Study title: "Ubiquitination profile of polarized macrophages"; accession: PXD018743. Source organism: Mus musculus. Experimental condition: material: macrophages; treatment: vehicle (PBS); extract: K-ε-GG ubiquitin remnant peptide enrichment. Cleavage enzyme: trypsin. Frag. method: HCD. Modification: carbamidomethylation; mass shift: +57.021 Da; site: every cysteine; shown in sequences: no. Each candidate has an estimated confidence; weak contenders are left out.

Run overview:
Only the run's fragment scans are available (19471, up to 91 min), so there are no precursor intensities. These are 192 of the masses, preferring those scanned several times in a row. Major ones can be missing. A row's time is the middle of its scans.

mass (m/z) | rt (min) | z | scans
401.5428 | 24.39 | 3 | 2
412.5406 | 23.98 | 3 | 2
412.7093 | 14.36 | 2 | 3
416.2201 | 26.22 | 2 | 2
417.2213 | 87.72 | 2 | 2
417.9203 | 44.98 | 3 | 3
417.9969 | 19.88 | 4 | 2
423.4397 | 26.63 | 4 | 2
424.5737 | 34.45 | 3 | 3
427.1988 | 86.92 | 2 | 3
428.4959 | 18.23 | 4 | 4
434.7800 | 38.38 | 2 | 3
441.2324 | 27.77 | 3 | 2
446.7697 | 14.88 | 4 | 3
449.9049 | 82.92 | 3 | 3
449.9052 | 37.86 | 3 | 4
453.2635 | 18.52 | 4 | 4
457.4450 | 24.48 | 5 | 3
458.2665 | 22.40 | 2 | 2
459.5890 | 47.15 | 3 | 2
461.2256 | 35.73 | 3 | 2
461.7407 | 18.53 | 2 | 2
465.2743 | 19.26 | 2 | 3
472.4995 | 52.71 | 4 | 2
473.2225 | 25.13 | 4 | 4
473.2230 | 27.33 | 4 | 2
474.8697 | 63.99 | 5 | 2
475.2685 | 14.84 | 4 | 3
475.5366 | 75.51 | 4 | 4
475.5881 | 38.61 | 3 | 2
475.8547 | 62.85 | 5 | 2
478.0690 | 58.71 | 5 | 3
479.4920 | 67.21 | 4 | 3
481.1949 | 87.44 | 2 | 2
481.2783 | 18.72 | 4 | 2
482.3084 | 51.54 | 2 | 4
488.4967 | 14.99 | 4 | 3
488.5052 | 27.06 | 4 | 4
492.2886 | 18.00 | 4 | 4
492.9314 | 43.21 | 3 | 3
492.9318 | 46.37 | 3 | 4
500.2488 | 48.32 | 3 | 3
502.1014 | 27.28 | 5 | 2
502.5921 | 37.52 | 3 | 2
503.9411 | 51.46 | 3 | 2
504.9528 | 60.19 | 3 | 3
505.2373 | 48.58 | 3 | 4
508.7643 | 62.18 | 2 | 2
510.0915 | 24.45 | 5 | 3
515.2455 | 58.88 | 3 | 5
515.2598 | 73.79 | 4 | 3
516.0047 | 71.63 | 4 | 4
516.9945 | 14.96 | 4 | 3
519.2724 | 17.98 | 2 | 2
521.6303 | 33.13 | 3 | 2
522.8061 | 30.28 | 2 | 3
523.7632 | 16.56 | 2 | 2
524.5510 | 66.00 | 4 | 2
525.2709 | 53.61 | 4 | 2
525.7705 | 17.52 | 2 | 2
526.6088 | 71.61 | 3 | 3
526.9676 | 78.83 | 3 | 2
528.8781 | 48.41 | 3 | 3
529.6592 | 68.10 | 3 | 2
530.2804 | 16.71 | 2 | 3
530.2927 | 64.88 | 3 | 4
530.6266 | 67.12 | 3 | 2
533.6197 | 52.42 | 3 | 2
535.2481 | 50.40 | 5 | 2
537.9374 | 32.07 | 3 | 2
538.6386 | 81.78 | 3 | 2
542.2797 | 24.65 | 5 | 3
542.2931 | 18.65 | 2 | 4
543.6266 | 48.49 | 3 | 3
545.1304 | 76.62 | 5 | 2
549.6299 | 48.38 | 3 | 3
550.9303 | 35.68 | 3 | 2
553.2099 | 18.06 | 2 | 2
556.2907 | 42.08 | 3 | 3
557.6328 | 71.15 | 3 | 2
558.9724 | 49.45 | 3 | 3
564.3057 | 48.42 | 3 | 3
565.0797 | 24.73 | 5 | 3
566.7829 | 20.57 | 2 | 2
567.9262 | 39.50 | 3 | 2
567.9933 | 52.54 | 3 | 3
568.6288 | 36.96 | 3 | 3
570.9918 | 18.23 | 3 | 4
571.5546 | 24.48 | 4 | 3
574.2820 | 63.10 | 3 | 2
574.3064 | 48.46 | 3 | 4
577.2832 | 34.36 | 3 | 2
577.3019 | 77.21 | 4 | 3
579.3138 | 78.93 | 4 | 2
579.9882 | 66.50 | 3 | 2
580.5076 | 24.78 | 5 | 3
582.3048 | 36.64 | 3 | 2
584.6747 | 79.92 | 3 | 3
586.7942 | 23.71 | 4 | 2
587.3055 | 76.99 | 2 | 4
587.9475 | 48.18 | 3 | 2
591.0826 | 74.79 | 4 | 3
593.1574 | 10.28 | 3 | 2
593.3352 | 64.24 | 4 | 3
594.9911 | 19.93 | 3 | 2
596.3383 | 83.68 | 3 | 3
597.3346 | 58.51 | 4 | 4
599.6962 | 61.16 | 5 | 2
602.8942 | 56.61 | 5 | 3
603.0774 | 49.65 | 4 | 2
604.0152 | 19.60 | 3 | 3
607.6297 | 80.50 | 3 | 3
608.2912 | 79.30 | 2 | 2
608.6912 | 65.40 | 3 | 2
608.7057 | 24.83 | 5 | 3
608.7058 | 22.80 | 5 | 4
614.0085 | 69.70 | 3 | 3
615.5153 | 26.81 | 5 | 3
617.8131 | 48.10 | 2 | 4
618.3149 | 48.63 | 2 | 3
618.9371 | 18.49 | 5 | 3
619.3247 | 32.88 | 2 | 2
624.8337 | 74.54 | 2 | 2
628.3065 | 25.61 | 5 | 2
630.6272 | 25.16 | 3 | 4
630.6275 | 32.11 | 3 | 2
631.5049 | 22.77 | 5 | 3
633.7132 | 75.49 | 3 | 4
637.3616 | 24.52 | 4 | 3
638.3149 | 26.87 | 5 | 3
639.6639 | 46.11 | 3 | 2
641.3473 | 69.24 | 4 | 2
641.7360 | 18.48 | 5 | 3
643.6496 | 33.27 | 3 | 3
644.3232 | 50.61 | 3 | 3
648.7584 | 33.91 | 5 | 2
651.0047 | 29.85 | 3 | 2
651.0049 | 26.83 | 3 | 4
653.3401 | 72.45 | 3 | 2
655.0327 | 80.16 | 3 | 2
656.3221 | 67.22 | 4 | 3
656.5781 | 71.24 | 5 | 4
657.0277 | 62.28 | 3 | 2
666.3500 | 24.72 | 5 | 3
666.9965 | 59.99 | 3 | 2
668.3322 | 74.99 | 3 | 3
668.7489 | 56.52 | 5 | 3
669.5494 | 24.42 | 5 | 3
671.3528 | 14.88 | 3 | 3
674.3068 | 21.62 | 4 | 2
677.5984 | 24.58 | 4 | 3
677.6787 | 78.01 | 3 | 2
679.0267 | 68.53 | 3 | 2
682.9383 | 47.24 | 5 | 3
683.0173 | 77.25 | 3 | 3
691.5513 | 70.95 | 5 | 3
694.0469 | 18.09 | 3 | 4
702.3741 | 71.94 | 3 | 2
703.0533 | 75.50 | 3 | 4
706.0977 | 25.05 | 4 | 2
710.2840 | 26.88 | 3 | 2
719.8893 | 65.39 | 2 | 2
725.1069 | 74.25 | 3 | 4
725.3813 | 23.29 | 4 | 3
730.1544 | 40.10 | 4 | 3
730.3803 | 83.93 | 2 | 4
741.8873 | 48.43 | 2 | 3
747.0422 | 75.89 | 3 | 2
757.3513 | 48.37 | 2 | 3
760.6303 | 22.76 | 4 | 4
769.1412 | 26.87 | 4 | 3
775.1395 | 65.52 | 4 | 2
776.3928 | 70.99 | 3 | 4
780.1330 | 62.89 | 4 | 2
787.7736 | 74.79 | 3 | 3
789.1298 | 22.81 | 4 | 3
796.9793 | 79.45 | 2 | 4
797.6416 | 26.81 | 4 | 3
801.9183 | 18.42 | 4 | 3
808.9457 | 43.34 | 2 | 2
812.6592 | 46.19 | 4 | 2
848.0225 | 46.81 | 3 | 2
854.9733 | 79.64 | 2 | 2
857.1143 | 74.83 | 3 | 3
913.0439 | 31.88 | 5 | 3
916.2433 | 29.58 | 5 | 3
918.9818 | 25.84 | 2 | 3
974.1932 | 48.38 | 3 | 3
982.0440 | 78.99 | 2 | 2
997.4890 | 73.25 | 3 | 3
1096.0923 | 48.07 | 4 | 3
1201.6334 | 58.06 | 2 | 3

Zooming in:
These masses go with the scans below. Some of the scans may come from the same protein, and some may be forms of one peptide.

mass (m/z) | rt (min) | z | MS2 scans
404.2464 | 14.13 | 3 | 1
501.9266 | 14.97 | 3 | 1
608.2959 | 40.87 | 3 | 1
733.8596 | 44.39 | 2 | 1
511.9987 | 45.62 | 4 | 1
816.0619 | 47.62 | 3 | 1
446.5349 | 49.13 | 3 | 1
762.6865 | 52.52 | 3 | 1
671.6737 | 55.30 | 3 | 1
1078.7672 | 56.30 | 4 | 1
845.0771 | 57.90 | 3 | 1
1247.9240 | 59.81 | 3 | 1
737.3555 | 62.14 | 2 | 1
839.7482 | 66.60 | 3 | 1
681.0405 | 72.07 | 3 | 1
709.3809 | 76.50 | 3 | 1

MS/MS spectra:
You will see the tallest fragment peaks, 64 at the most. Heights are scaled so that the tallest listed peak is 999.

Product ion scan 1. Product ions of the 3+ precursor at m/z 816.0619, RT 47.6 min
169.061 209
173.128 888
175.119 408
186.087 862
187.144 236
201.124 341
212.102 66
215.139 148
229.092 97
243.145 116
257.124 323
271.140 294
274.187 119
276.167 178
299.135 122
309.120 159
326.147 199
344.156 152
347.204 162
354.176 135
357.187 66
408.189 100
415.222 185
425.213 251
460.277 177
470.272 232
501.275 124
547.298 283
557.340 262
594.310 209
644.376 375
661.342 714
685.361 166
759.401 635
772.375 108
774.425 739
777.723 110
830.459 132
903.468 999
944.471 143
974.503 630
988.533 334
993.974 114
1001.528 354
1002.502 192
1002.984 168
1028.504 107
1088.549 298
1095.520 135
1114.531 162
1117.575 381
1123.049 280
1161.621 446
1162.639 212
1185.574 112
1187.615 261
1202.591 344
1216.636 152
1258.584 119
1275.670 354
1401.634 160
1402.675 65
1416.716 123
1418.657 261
Top candidate: ANASVK[GG]NTQSENNAELNSWVR 99%
Source protein: a variant or close relative of Leukocyte immunoglobulin-like receptor subfamily B member 4A (Lilrb4a, Q64281)
Fragment matches:
b2-NH3+ 169.06
y1+ 175.12
b2+ 186.09
int. NN 229.09
b3+ 257.12
y2+ 274.19
b4-H2O+ 326.15
b4+ 344.16
int. K[GG]N 357.19
b5-H2O+ 425.21
y4+ 547.30
y5+ 661.34
b6+ 685.36
y6+ 774.43
y7+ 903.47
y8+ 974.50
b9+ 1028.50
y9+ 1088.55
y18++ 1095.52
y10-NH3+ 1185.57
y10+ 1202.59
y12-NH3+ 1401.63
y12+ 1418.66

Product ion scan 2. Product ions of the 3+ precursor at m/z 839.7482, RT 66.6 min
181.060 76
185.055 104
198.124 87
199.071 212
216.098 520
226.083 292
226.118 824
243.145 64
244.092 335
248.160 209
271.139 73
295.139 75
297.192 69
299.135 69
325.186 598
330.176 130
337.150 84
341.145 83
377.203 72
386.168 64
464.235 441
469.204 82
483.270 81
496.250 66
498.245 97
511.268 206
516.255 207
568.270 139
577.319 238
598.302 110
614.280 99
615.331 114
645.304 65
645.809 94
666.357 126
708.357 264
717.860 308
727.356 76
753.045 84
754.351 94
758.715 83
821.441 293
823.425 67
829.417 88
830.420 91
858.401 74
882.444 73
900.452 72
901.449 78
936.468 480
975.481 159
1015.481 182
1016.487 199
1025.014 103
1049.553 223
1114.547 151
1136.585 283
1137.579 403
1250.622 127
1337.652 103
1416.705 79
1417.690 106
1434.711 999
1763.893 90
Top candidate: NEPQVWSK[GG]PSNSLDLMISETK 99%
Source protein: Leukocyte immunoglobulin-like receptor subfamily B member 4A (Lilrb4a, Q64281) (or a close relative)
Fragment matches:
int. PQ-CO 198.12
a2+ 216.10
b2-H2O+ 226.08
int. PQ 226.12
b2+ 244.09
y2+ 248.16
int. PSN 299.14
int. PQV 325.19
int. SK[GG] 330.18
b3+ 341.15
y3+ 377.20
int. PSNS 386.17
y4+ 464.24
b4+ 469.20
int. WSK[GG]-H2O 498.25
int. PQVW 511.27
int. WSK[GG] 516.26
b5+ 568.27
y5+ 577.32
int. PSNSLD 614.28
y6+ 708.36
y13++ 717.86
b6+ 754.35
y19+++ 758.72
y7+ 821.44
y14-NH3++ 830.42
y15++ 882.44
y8+ 936.47
y16++ 975.48
y17++ 1025.01
y9+ 1049.55
y10+ 1136.59
y19++ 1137.58
y11+ 1250.62
y12+ 1337.65
y13-H2O+ 1416.71
y13-NH3+ 1417.69
y13+ 1434.71
y15+ 1763.89

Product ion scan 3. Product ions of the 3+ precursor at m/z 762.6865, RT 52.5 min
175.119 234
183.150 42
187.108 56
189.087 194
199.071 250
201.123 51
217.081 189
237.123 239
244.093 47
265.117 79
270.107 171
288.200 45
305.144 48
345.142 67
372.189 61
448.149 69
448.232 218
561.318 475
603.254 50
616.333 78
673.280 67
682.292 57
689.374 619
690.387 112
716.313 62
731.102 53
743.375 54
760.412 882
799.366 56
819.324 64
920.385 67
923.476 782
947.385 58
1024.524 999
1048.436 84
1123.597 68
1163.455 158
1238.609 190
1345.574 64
Top candidate: DTACK[GG]ETQDVTYAQLCIR 99%
Source protein: Leukocyte immunoglobulin-like receptor subfamily B member 4A (Lilrb4a, Q64281)
Fragment matches:
y1+ 175.12
a2+ 189.09
b2-H2O+ 199.07
int. VT 201.12
b2+ 217.08
int. TY-CO 237.12
int. QD 244.09
int. TY 265.12
b3-H2O+ 270.11
y2+ 288.20
int. TQD 345.14
int. K[GG]E 372.19
b4+ 448.15
y3+ 448.23
y4+ 561.32
int. ACK[GG]E 603.25
b11-H2O++ 673.28
b11++ 682.29
y5+ 689.37
y6+ 760.41
b6+ 819.32
b7+ 920.39
y7+ 923.48
y8+ 1024.52
b8+ 1048.44
y9+ 1123.60
b9+ 1163.46
y10+ 1238.61
b11-H2O+ 1345.57

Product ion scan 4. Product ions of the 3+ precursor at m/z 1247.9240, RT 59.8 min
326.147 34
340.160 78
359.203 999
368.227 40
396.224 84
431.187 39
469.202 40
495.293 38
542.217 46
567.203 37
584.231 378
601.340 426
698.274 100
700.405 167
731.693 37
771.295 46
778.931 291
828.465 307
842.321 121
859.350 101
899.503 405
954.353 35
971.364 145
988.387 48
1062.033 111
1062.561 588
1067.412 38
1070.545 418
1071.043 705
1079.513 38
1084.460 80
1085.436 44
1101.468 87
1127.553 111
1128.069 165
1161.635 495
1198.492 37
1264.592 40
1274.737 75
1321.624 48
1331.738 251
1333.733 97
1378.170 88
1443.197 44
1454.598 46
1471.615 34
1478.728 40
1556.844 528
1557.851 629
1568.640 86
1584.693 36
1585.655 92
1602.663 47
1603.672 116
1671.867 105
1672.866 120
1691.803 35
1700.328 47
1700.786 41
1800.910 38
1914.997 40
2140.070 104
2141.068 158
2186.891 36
Top candidate: NTQSENNAELNSWNPQNEDPQGIVYAQVK[GG]PSR 99%
Source protein: Leukocyte immunoglobulin-like receptor subfamily B member 4A (Lilrb4a, Q64281)
Fragment matches:
b3-H2O+ 326.15
int. NPQ 340.16
y3+ 359.20
int. PQGI 396.22
b4+ 431.19
int. PQNE 469.20
int. PQGIV 495.29
b5-H2O+ 542.22
int. PQNED 584.23
y4+ 601.34
y5+ 700.41
b7-NH3+ 771.30
y13++ 778.93
y6+ 828.47
b8-NH3+ 842.32
b8+ 859.35
y7+ 899.50
b9-NH3+ 971.36
b9+ 988.39
y18-NH3++ 1062.03
y8+ 1062.56
y18++ 1070.55
y18++ isotope 1071.04
b10-NH3+ 1084.46
b10+ 1101.47
y19++ 1127.55
y9+ 1161.64
b11-NH3+ 1198.49
y10+ 1274.74
y11+ 1331.74
b13-NH3+ 1471.62
y13+ 1556.84
y13+ isotope 1557.85
b14-NH3+ 1585.66
b14+ 1602.66
y14+ 1671.87
y14+ isotope 1672.87
y15+ 1800.91
y18+ 2140.07
y18+ isotope 2141.07

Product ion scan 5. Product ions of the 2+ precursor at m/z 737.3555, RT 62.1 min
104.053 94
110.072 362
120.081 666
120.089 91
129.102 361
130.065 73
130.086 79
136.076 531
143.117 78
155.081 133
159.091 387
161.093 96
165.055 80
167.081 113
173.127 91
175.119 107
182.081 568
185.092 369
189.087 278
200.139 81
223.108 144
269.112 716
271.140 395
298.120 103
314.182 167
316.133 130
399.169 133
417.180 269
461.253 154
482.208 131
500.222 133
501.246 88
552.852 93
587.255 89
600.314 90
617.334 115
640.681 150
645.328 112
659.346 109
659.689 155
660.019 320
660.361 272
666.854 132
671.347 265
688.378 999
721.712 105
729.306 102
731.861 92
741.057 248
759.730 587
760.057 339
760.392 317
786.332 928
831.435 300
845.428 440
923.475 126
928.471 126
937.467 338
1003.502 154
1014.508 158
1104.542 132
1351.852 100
Top candidate: AK[GG]FNIPSMTTSY 99%
Source protein: Leukocyte immunoglobulin-like receptor subfamily B member 4A (Lilrb4a, Q64281)
Fragment matches:
M immonium 104.05
F immonium 120.08
Y immonium 136.08
y1+ 182.08
y2+ 269.11
int. PSM-H2O 298.12
b2+ 314.18
int. PSM 316.13
int. PSMT 417.18
b3+ 461.25
b5-NH3+ 671.35
b5+ 688.38
y7+ 786.33
b8+ 1003.50
b9+ 1104.54

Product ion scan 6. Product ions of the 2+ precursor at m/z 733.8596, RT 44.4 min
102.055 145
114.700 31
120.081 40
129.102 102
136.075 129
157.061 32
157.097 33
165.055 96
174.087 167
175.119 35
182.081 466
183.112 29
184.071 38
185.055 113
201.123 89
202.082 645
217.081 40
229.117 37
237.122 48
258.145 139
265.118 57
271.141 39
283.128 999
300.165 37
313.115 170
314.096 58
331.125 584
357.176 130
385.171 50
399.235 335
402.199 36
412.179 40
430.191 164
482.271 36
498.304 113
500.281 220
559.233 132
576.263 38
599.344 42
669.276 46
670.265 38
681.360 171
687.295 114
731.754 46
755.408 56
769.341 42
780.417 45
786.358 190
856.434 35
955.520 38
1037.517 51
Top candidate: NSEVEQVK[GG]GVTY 99%
Source protein: Phosphatidylserine decarboxylase proenzyme, mitochondrial (Pisd, Q8BSF4)
Fragment matches:
E immonium 102.06
int. GV-CO 129.10
Y immonium 136.08
int. GV 157.10
a2+ 174.09
y1+ 182.08
int. VT-H2O 183.11
b2-H2O+ 184.07
b2-NH3+ 185.06
int. VT 201.12
b2+ 202.08
int. SE 217.08
int. EV 229.12
int. GVT 258.15
y2-H2O+ 265.12
y2+ 283.13
int. K[GG]G 300.17
b3-H2O+ 313.12
b3-NH3+ 314.10
b3+ 331.13
int. VEQ 357.18
int. VK[GG]G 399.24
a4+ 402.20
b4-H2O+ 412.18
b4+ 430.19
int. VK[GG]GV 498.30
int. K[GG]GVT 500.28
b5+ 559.23
b6-H2O+ 669.28
b6-NH3+ 670.27
y5+ 681.36
b6+ 687.30
b7-NH3+ 769.34
y6+ 780.42
b7+ 786.36
y8+ 1037.52

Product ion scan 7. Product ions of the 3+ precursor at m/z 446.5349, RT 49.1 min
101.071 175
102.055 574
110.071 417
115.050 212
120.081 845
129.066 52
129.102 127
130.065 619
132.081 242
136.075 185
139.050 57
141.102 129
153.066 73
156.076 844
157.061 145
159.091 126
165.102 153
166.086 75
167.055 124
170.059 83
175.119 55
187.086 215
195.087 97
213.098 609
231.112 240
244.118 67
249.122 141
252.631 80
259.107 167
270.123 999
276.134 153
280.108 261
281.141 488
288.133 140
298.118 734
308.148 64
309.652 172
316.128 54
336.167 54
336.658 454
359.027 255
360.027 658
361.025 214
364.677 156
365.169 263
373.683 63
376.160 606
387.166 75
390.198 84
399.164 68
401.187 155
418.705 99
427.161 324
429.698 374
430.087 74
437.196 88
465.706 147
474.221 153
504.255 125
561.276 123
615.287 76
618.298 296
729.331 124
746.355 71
Top candidate: EWEFQK[GG]YGH 99%
Source protein: E3 ubiquitin-protein ligase RBX1 (Rbx1, P62878)
Fragment matches:
Q immonium 101.07
a1+ 102.06
H immonium 110.07
F immonium 120.08
Y immonium 136.08
y1+ 156.08
W immonium 159.09
y2-H2O+ 195.09
y2+ 213.10
int. FQ 276.13
a2+ 288.13
b2-H2O+ 298.12
y4++ 309.65
b2+ 316.13
y5-NH3++ 365.17
y5++ 373.68
y3+ 376.16
b3-H2O+ 427.16
y4+ 618.30
y5-NH3+ 729.33
y5+ 746.36

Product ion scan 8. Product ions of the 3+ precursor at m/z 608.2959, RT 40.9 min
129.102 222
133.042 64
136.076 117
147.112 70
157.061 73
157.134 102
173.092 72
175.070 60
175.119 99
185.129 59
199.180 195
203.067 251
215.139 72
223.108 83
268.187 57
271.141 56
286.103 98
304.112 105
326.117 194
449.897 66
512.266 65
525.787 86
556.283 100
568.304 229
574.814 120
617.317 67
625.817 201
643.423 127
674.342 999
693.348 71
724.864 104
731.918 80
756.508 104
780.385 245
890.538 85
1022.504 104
Top candidate: SDTATPDIK[GG]SHYAFR 99%
Source protein: Calcium and integrin-binding protein 1 (Cib1, Q9Z0F4)
Fragment matches:
Y immonium 136.08
int. TA 173.09
a2+ 175.07
y1+ 175.12
b2+ 203.07
b3-H2O+ 286.10
b3+ 304.11
y4+ 556.28
y8++ 568.30
y9++ 625.82
y10++ 674.34
y5+ 693.35
y11++ 724.86
y6+ 780.39
y7+ 1022.50

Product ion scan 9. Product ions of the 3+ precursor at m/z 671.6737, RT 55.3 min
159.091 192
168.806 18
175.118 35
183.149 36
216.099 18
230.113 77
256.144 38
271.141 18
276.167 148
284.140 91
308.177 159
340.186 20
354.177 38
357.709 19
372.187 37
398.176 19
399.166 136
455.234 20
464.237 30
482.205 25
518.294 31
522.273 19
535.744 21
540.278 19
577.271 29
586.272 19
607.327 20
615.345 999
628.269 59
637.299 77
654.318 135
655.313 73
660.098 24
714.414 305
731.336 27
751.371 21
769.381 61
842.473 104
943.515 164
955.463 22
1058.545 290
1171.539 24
Top candidate: EK[GG]SVNPWDTQVPLETR 99%
Source protein: Leukocyte immunoglobulin-like receptor subfamily B member 4A (Lilrb4a, Q64281)
Fragment matches:
W immonium 159.09
y1+ 175.12
b3++ 230.11
int. PW-CO 256.14
y2+ 276.17
int. PW 284.14
y5++ 308.18
int. PLE 340.19
b2-H2O+ 354.18
y6++ 357.71
b2+ 372.19
int. PWD 399.17
y4+ 518.29
b8++ 535.74
b4-H2O+ 540.28
b9-H2O++ 577.27
b9++ 586.27
y5+ 615.35
int. PWDTQ 628.27
b5-H2O+ 654.32
y6+ 714.41
b6-H2O+ 751.37
b6+ 769.38
y7+ 842.47
y8+ 943.52
b7+ 955.46
y9+ 1058.55
b9+ 1171.54

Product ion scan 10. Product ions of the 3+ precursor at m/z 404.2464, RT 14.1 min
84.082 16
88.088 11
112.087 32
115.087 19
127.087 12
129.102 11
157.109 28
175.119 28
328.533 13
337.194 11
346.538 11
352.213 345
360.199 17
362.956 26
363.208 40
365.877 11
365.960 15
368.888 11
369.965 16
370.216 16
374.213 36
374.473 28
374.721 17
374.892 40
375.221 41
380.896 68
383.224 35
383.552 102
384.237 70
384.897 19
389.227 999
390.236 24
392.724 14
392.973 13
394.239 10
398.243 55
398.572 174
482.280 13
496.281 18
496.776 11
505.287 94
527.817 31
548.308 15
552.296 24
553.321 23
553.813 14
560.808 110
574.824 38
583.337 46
Top candidate: unknown

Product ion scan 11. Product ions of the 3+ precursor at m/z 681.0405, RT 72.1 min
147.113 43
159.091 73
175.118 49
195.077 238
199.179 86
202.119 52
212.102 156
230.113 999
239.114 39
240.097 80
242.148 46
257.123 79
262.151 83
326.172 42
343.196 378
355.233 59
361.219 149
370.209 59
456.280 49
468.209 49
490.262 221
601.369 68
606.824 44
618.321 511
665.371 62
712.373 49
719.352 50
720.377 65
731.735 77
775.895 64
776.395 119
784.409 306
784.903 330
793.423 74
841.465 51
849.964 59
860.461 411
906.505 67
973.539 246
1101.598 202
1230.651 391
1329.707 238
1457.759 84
Top candidate: TQLIQQVEQLK[GG]QEVSR 99%
Source protein: Transcription factor MafB (Mafb, P54841)
Fragment matches:
y1+ 175.12
a2+ 202.12
b2-H2O+ 212.10
b2+ 230.11
int. QL 242.15
int. QQ 257.12
y2+ 262.15
b3-NH3+ 326.17
b3+ 343.20
int. QLI 355.23
y3+ 361.22
int. IQQ 370.21
b4+ 456.28
y4+ 490.26
y9-H2O++ 606.82
y5+ 618.32
y10++ 665.37
y11-H2O++ 720.38
y12-H2O++ 784.41
y12-NH3++ 784.90
y12++ 793.42
y13++ 849.96
y6+ 860.46
y14++ 906.51
y7+ 973.54
y8+ 1101.60
y9+ 1230.65
y10+ 1329.71
y11+ 1457.76

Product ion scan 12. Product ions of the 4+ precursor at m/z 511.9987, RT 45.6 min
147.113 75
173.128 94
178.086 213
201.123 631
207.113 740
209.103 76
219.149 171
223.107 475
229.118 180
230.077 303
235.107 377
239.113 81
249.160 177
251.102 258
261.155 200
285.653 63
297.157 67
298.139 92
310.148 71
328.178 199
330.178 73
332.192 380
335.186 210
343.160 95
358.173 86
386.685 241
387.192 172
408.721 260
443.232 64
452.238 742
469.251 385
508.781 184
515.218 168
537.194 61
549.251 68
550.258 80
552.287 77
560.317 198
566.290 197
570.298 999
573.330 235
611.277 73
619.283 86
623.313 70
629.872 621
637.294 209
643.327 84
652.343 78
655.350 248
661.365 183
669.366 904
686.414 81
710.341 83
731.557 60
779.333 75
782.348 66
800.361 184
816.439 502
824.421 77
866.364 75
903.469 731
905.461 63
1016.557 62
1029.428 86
Top candidate: YSK[GG]GSYNDLSFVTHANK 99%
Source protein: Phosphatidylserine decarboxylase proenzyme, mitochondrial (Pisd, Q8BSF4)
Fragment matches:
y1+ 147.11
int. LS-CO 173.13
int. LS 201.12
int. SF-CO 207.11
int. HA 209.10
a2+ 223.11
int. DL 229.12
int. ND 230.08
int. SF 235.11
int. TH 239.11
b2+ 251.10
y2+ 261.16
y5++ 285.65
b5-H2O++ 310.15
int. SK[GG] 330.18
y3+ 332.19
y6++ 335.19
int. NDL 343.16
y7++ 408.72
y8-H2O++ 443.23
y8++ 452.24
y4+ 469.25
y9++ 508.78
b8++ 515.22
b4+ 550.26
y5-H2O+ 552.29
y10++ 566.29
y5+ 570.30
b5-H2O+ 619.28
y11++ 623.31
b5+ 637.29
y6-NH3+ 652.34
y6+ 669.37
b6-H2O+ 782.35
b6+ 800.36
y7+ 816.44
y8+ 903.47
y9+ 1016.56
b8+ 1029.43

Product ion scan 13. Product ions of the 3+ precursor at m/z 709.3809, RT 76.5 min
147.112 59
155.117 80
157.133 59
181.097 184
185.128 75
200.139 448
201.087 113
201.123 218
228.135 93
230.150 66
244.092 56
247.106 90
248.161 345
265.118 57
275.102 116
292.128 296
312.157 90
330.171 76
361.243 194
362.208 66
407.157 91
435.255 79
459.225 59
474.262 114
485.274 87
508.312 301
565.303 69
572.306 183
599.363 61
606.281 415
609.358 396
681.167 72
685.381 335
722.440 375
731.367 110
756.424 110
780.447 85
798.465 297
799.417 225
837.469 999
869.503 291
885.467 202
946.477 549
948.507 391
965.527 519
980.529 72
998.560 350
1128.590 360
Top candidate: LSK[GG]ELLAEYQDLTFLTK 99%
Source protein: Calcium and integrin-binding protein 1 (Cib1, Q9Z0F4)
Fragment matches:
y1+ 147.11
int. LA-CO 157.13
int. LA 185.13
int. AE 201.09
b2+ 201.12
y2-H2O+ 230.15
int. QD 244.09
y2+ 248.16
int. YQ 292.13
y3+ 361.24
int. LTF 362.21
int. YQD 407.16
b7++ 435.26
y8-H2O++ 474.26
int. K[GG]EL 485.27
y4+ 508.31
b4+ 572.31
y5+ 609.36
b5+ 685.38
y6+ 722.44
b6-H2O+ 780.45
b6+ 798.47
y7+ 837.47
b7+ 869.50
y8-NH3+ 948.51
y8+ 965.53
b8-H2O+ 980.53
b8+ 998.56
y9+ 1128.59

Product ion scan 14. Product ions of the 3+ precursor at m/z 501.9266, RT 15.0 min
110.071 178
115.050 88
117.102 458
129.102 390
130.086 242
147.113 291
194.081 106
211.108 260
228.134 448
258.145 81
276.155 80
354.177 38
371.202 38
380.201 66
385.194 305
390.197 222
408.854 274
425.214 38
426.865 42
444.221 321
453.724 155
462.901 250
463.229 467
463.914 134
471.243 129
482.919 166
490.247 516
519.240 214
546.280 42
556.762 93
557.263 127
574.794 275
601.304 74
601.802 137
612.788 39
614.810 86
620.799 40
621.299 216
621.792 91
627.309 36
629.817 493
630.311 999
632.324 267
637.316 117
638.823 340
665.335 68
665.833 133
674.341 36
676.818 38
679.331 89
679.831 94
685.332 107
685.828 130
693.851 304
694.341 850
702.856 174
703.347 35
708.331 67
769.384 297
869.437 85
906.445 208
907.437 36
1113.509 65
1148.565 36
Top candidate: VQQK[GG]HHLENEK 99%
Source protein: Transcription factor MafB (Mafb, P54841)
Fragment matches:
H immonium 110.07
y1-H2O+ 129.10
y1-NH3+ 130.09
y1+ 147.11
b2-NH3+ 211.11
b2+ 228.13
y2-H2O+ 258.15
y2+ 276.16
int. QK[GG] 371.20
int. K[GG]H 380.20
y6++ 385.19
y3+ 390.20
y7++ 453.72
y4+ 519.24
y8++ 574.79
b9++ 614.81
y9-H2O++ 629.82
y9-NH3++ 630.31
y5+ 632.32
y9++ 638.82
b10++ 679.33
b10++ isotope 679.83
y10-H2O++ 693.85
y10-NH3++ 694.34
y10++ 702.86
y6+ 769.38
y7+ 906.45
y8+ 1148.57

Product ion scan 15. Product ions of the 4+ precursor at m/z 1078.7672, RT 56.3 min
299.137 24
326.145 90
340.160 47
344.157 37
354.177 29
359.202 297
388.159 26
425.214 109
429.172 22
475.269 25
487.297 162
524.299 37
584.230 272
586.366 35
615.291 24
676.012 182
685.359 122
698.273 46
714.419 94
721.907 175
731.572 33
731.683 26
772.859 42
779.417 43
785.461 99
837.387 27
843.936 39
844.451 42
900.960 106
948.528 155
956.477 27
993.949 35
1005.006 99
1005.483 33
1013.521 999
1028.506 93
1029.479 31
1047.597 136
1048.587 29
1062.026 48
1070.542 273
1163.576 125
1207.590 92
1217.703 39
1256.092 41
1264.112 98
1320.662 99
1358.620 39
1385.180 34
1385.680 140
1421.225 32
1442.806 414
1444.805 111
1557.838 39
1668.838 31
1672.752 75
Top candidate: ANASVK[GG]NTQSENNAELNSWNPQNEDPQGIVYAQVKPSR 99%
Source protein: Leukocyte immunoglobulin-like receptor subfamily B member 4A (Lilrb4a, Q64281)
Fragment matches:
b4-H2O+ 326.15
int. NPQ 340.16
b4+ 344.16
y3+ 359.20
int. NSW 388.16
b5-H2O+ 425.21
int. ENNA 429.17
y4+ 487.30
y9++ 524.30
int. PQNED 584.23
y5+ 586.37
y18+++ 676.01
b6+ 685.36
y6+ 714.42
y13++ 721.91
y14++ 779.42
y7+ 785.46
y15++ 843.94
y16++ 900.96
y8+ 948.53
y17-NH3++ 956.48
b18++ 993.95
y18-NH3++ 1005.01
y18++ 1013.52
b9+ 1028.51
y9+ 1047.60
y19-NH3++ 1062.03
y19++ 1070.54
y20++ 1163.58
y11+ 1217.70
y22++ 1264.11
y23++ 1320.66
b12+ 1358.62
y24++ 1385.18
y13+ 1442.81
y14+ 1557.84
y15-H2O+ 1668.84
b15+ 1672.75

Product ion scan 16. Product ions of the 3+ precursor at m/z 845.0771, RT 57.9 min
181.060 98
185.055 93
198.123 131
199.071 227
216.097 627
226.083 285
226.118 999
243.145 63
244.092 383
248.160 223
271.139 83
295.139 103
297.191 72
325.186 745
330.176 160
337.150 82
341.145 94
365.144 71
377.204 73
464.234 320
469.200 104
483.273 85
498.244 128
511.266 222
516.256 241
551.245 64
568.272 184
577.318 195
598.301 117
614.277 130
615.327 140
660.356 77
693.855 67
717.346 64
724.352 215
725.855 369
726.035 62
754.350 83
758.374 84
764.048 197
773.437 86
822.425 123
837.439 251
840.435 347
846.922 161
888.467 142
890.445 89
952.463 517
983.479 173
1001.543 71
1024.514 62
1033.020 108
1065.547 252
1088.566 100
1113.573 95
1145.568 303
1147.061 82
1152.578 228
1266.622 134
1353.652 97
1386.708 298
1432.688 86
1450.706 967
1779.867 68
Relative to scan 2, the neutral mass is about 15.99 Da heavier. Recurring here: that scan's b3+, b4+, b5+, b6+, y2+, y3+, y4+ and y5+. Moved by the same mass: scan 2's y6+ to 724.35, y7+ to 837.44, y8+ to 952.46, y9+ to 1065.55, y10+ to 1152.58.
Top candidate: NEPQVWSK[GG]PSNSLDLM[Oxidation]ISETK 99%
Source protein: Leukocyte immunoglobulin-like receptor subfamily B member 4A (Lilrb4a, Q64281) (or a close relative)
Fragment matches:
int. PQ-CO 198.12
a2+ 216.10
b2-H2O+ 226.08
int. PQ 226.12
b2+ 244.09
y2+ 248.16
int. PQV 325.19
int. SK[GG] 330.18
b3+ 341.15
y3+ 377.20
y4+ 464.23
b4+ 469.20
int. WSK[GG]-H2O 498.24
int. PQVW 511.27
int. WSK[GG] 516.26
b5-NH3+ 551.25
b5+ 568.27
y5+ 577.32
int. PQVWS 598.30
int. PSNSLD 614.28
int. VWSK[GG] 615.33
y6-CH4SO+ 660.36
y13-CH4SO++ 693.86
y13-NH3++ 717.35
y6+ 724.35
y13++ 725.86
b6+ 754.35
y19+++ 764.05
y7-CH4SO+ 773.44
y7+ 837.44
int. PQVWSK[GG] 840.44
y14++ 846.92
y8-CH4SO+ 888.47
y15++ 890.45
y8+ 952.46
y16++ 983.48
y9-CH4SO+ 1001.54
y17++ 1033.02
y9+ 1065.55
y19-CH4SO++ 1113.57
y19++ 1145.57
y10+ 1152.58
y11+ 1266.62
y12+ 1353.65
y13-CH4SO+ 1386.71
y13-H2O+ 1432.69
y13+ 1450.71
y15+ 1779.87

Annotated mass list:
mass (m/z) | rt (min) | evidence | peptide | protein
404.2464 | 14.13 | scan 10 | unknown | -
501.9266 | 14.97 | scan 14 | VQQK[GG]HHLENEK | Mafb
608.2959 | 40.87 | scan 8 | SDTATPDIK[GG]SHYAFR | Cib1
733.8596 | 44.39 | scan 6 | NSEVEQVK[GG]GVTY | Pisd
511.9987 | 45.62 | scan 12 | YSK[GG]GSYNDLSFVTHANK | Pisd
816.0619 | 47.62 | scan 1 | ANASVK[GG]NTQSENNAELNSWVR | a variant or close relative of Lilrb4a
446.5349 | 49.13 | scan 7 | EWEFQK[GG]YGH | Rbx1
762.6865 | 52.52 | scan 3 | DTACK[GG]ETQDVTYAQLCIR | Lilrb4a
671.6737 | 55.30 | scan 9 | EK[GG]SVNPWDTQVPLETR | Lilrb4a
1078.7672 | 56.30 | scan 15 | ANASVK[GG]NTQSENNAELNSWNPQNEDPQGIVYAQVKPSR | Lilrb4a
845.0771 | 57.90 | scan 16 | NEPQVWSK[GG]PSNSLDLM[Oxidation]ISETK | Lilrb4a (or a close relative)
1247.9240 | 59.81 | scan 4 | NTQSENNAELNSWNPQNEDPQGIVYAQVK[GG]PSR | Lilrb4a
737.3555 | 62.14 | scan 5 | AK[GG]FNIPSMTTSY | Lilrb4a
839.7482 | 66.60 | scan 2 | NEPQVWSK[GG]PSNSLDLMISETK | Lilrb4a (or a close relative)
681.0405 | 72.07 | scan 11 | TQLIQQVEQLK[GG]QEVSR | Mafb
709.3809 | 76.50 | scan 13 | LSK[GG]ELLAEYQDLTFLTK | Cib1

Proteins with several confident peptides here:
- Scans 1, 2, 3, 4, 5, 9, 15 and 16: 7 peptides of Leukocyte immunoglobulin-like receptor subfamily B member 4A (Lilrb4a, Q64281) or of its close relatives.
- Scans 6 and 12: 2 peptides of Phosphatidylserine decarboxylase proenzyme, mitochondrial (Pisd, Q8BSF4). These scans cover residues 199-210 and 341-357 of its 406 residues.
- Scans 8 and 13: 2 peptides of Calcium and integrin-binding protein 1 (Cib1, Q9Z0F4). These scans cover residues 8-24 and 99-113 of its 191 residues.
- Scans 11 and 14: 2 peptides of Transcription factor MafB (Mafb, P54841). These scans cover residues 260-286 of its 323 residues.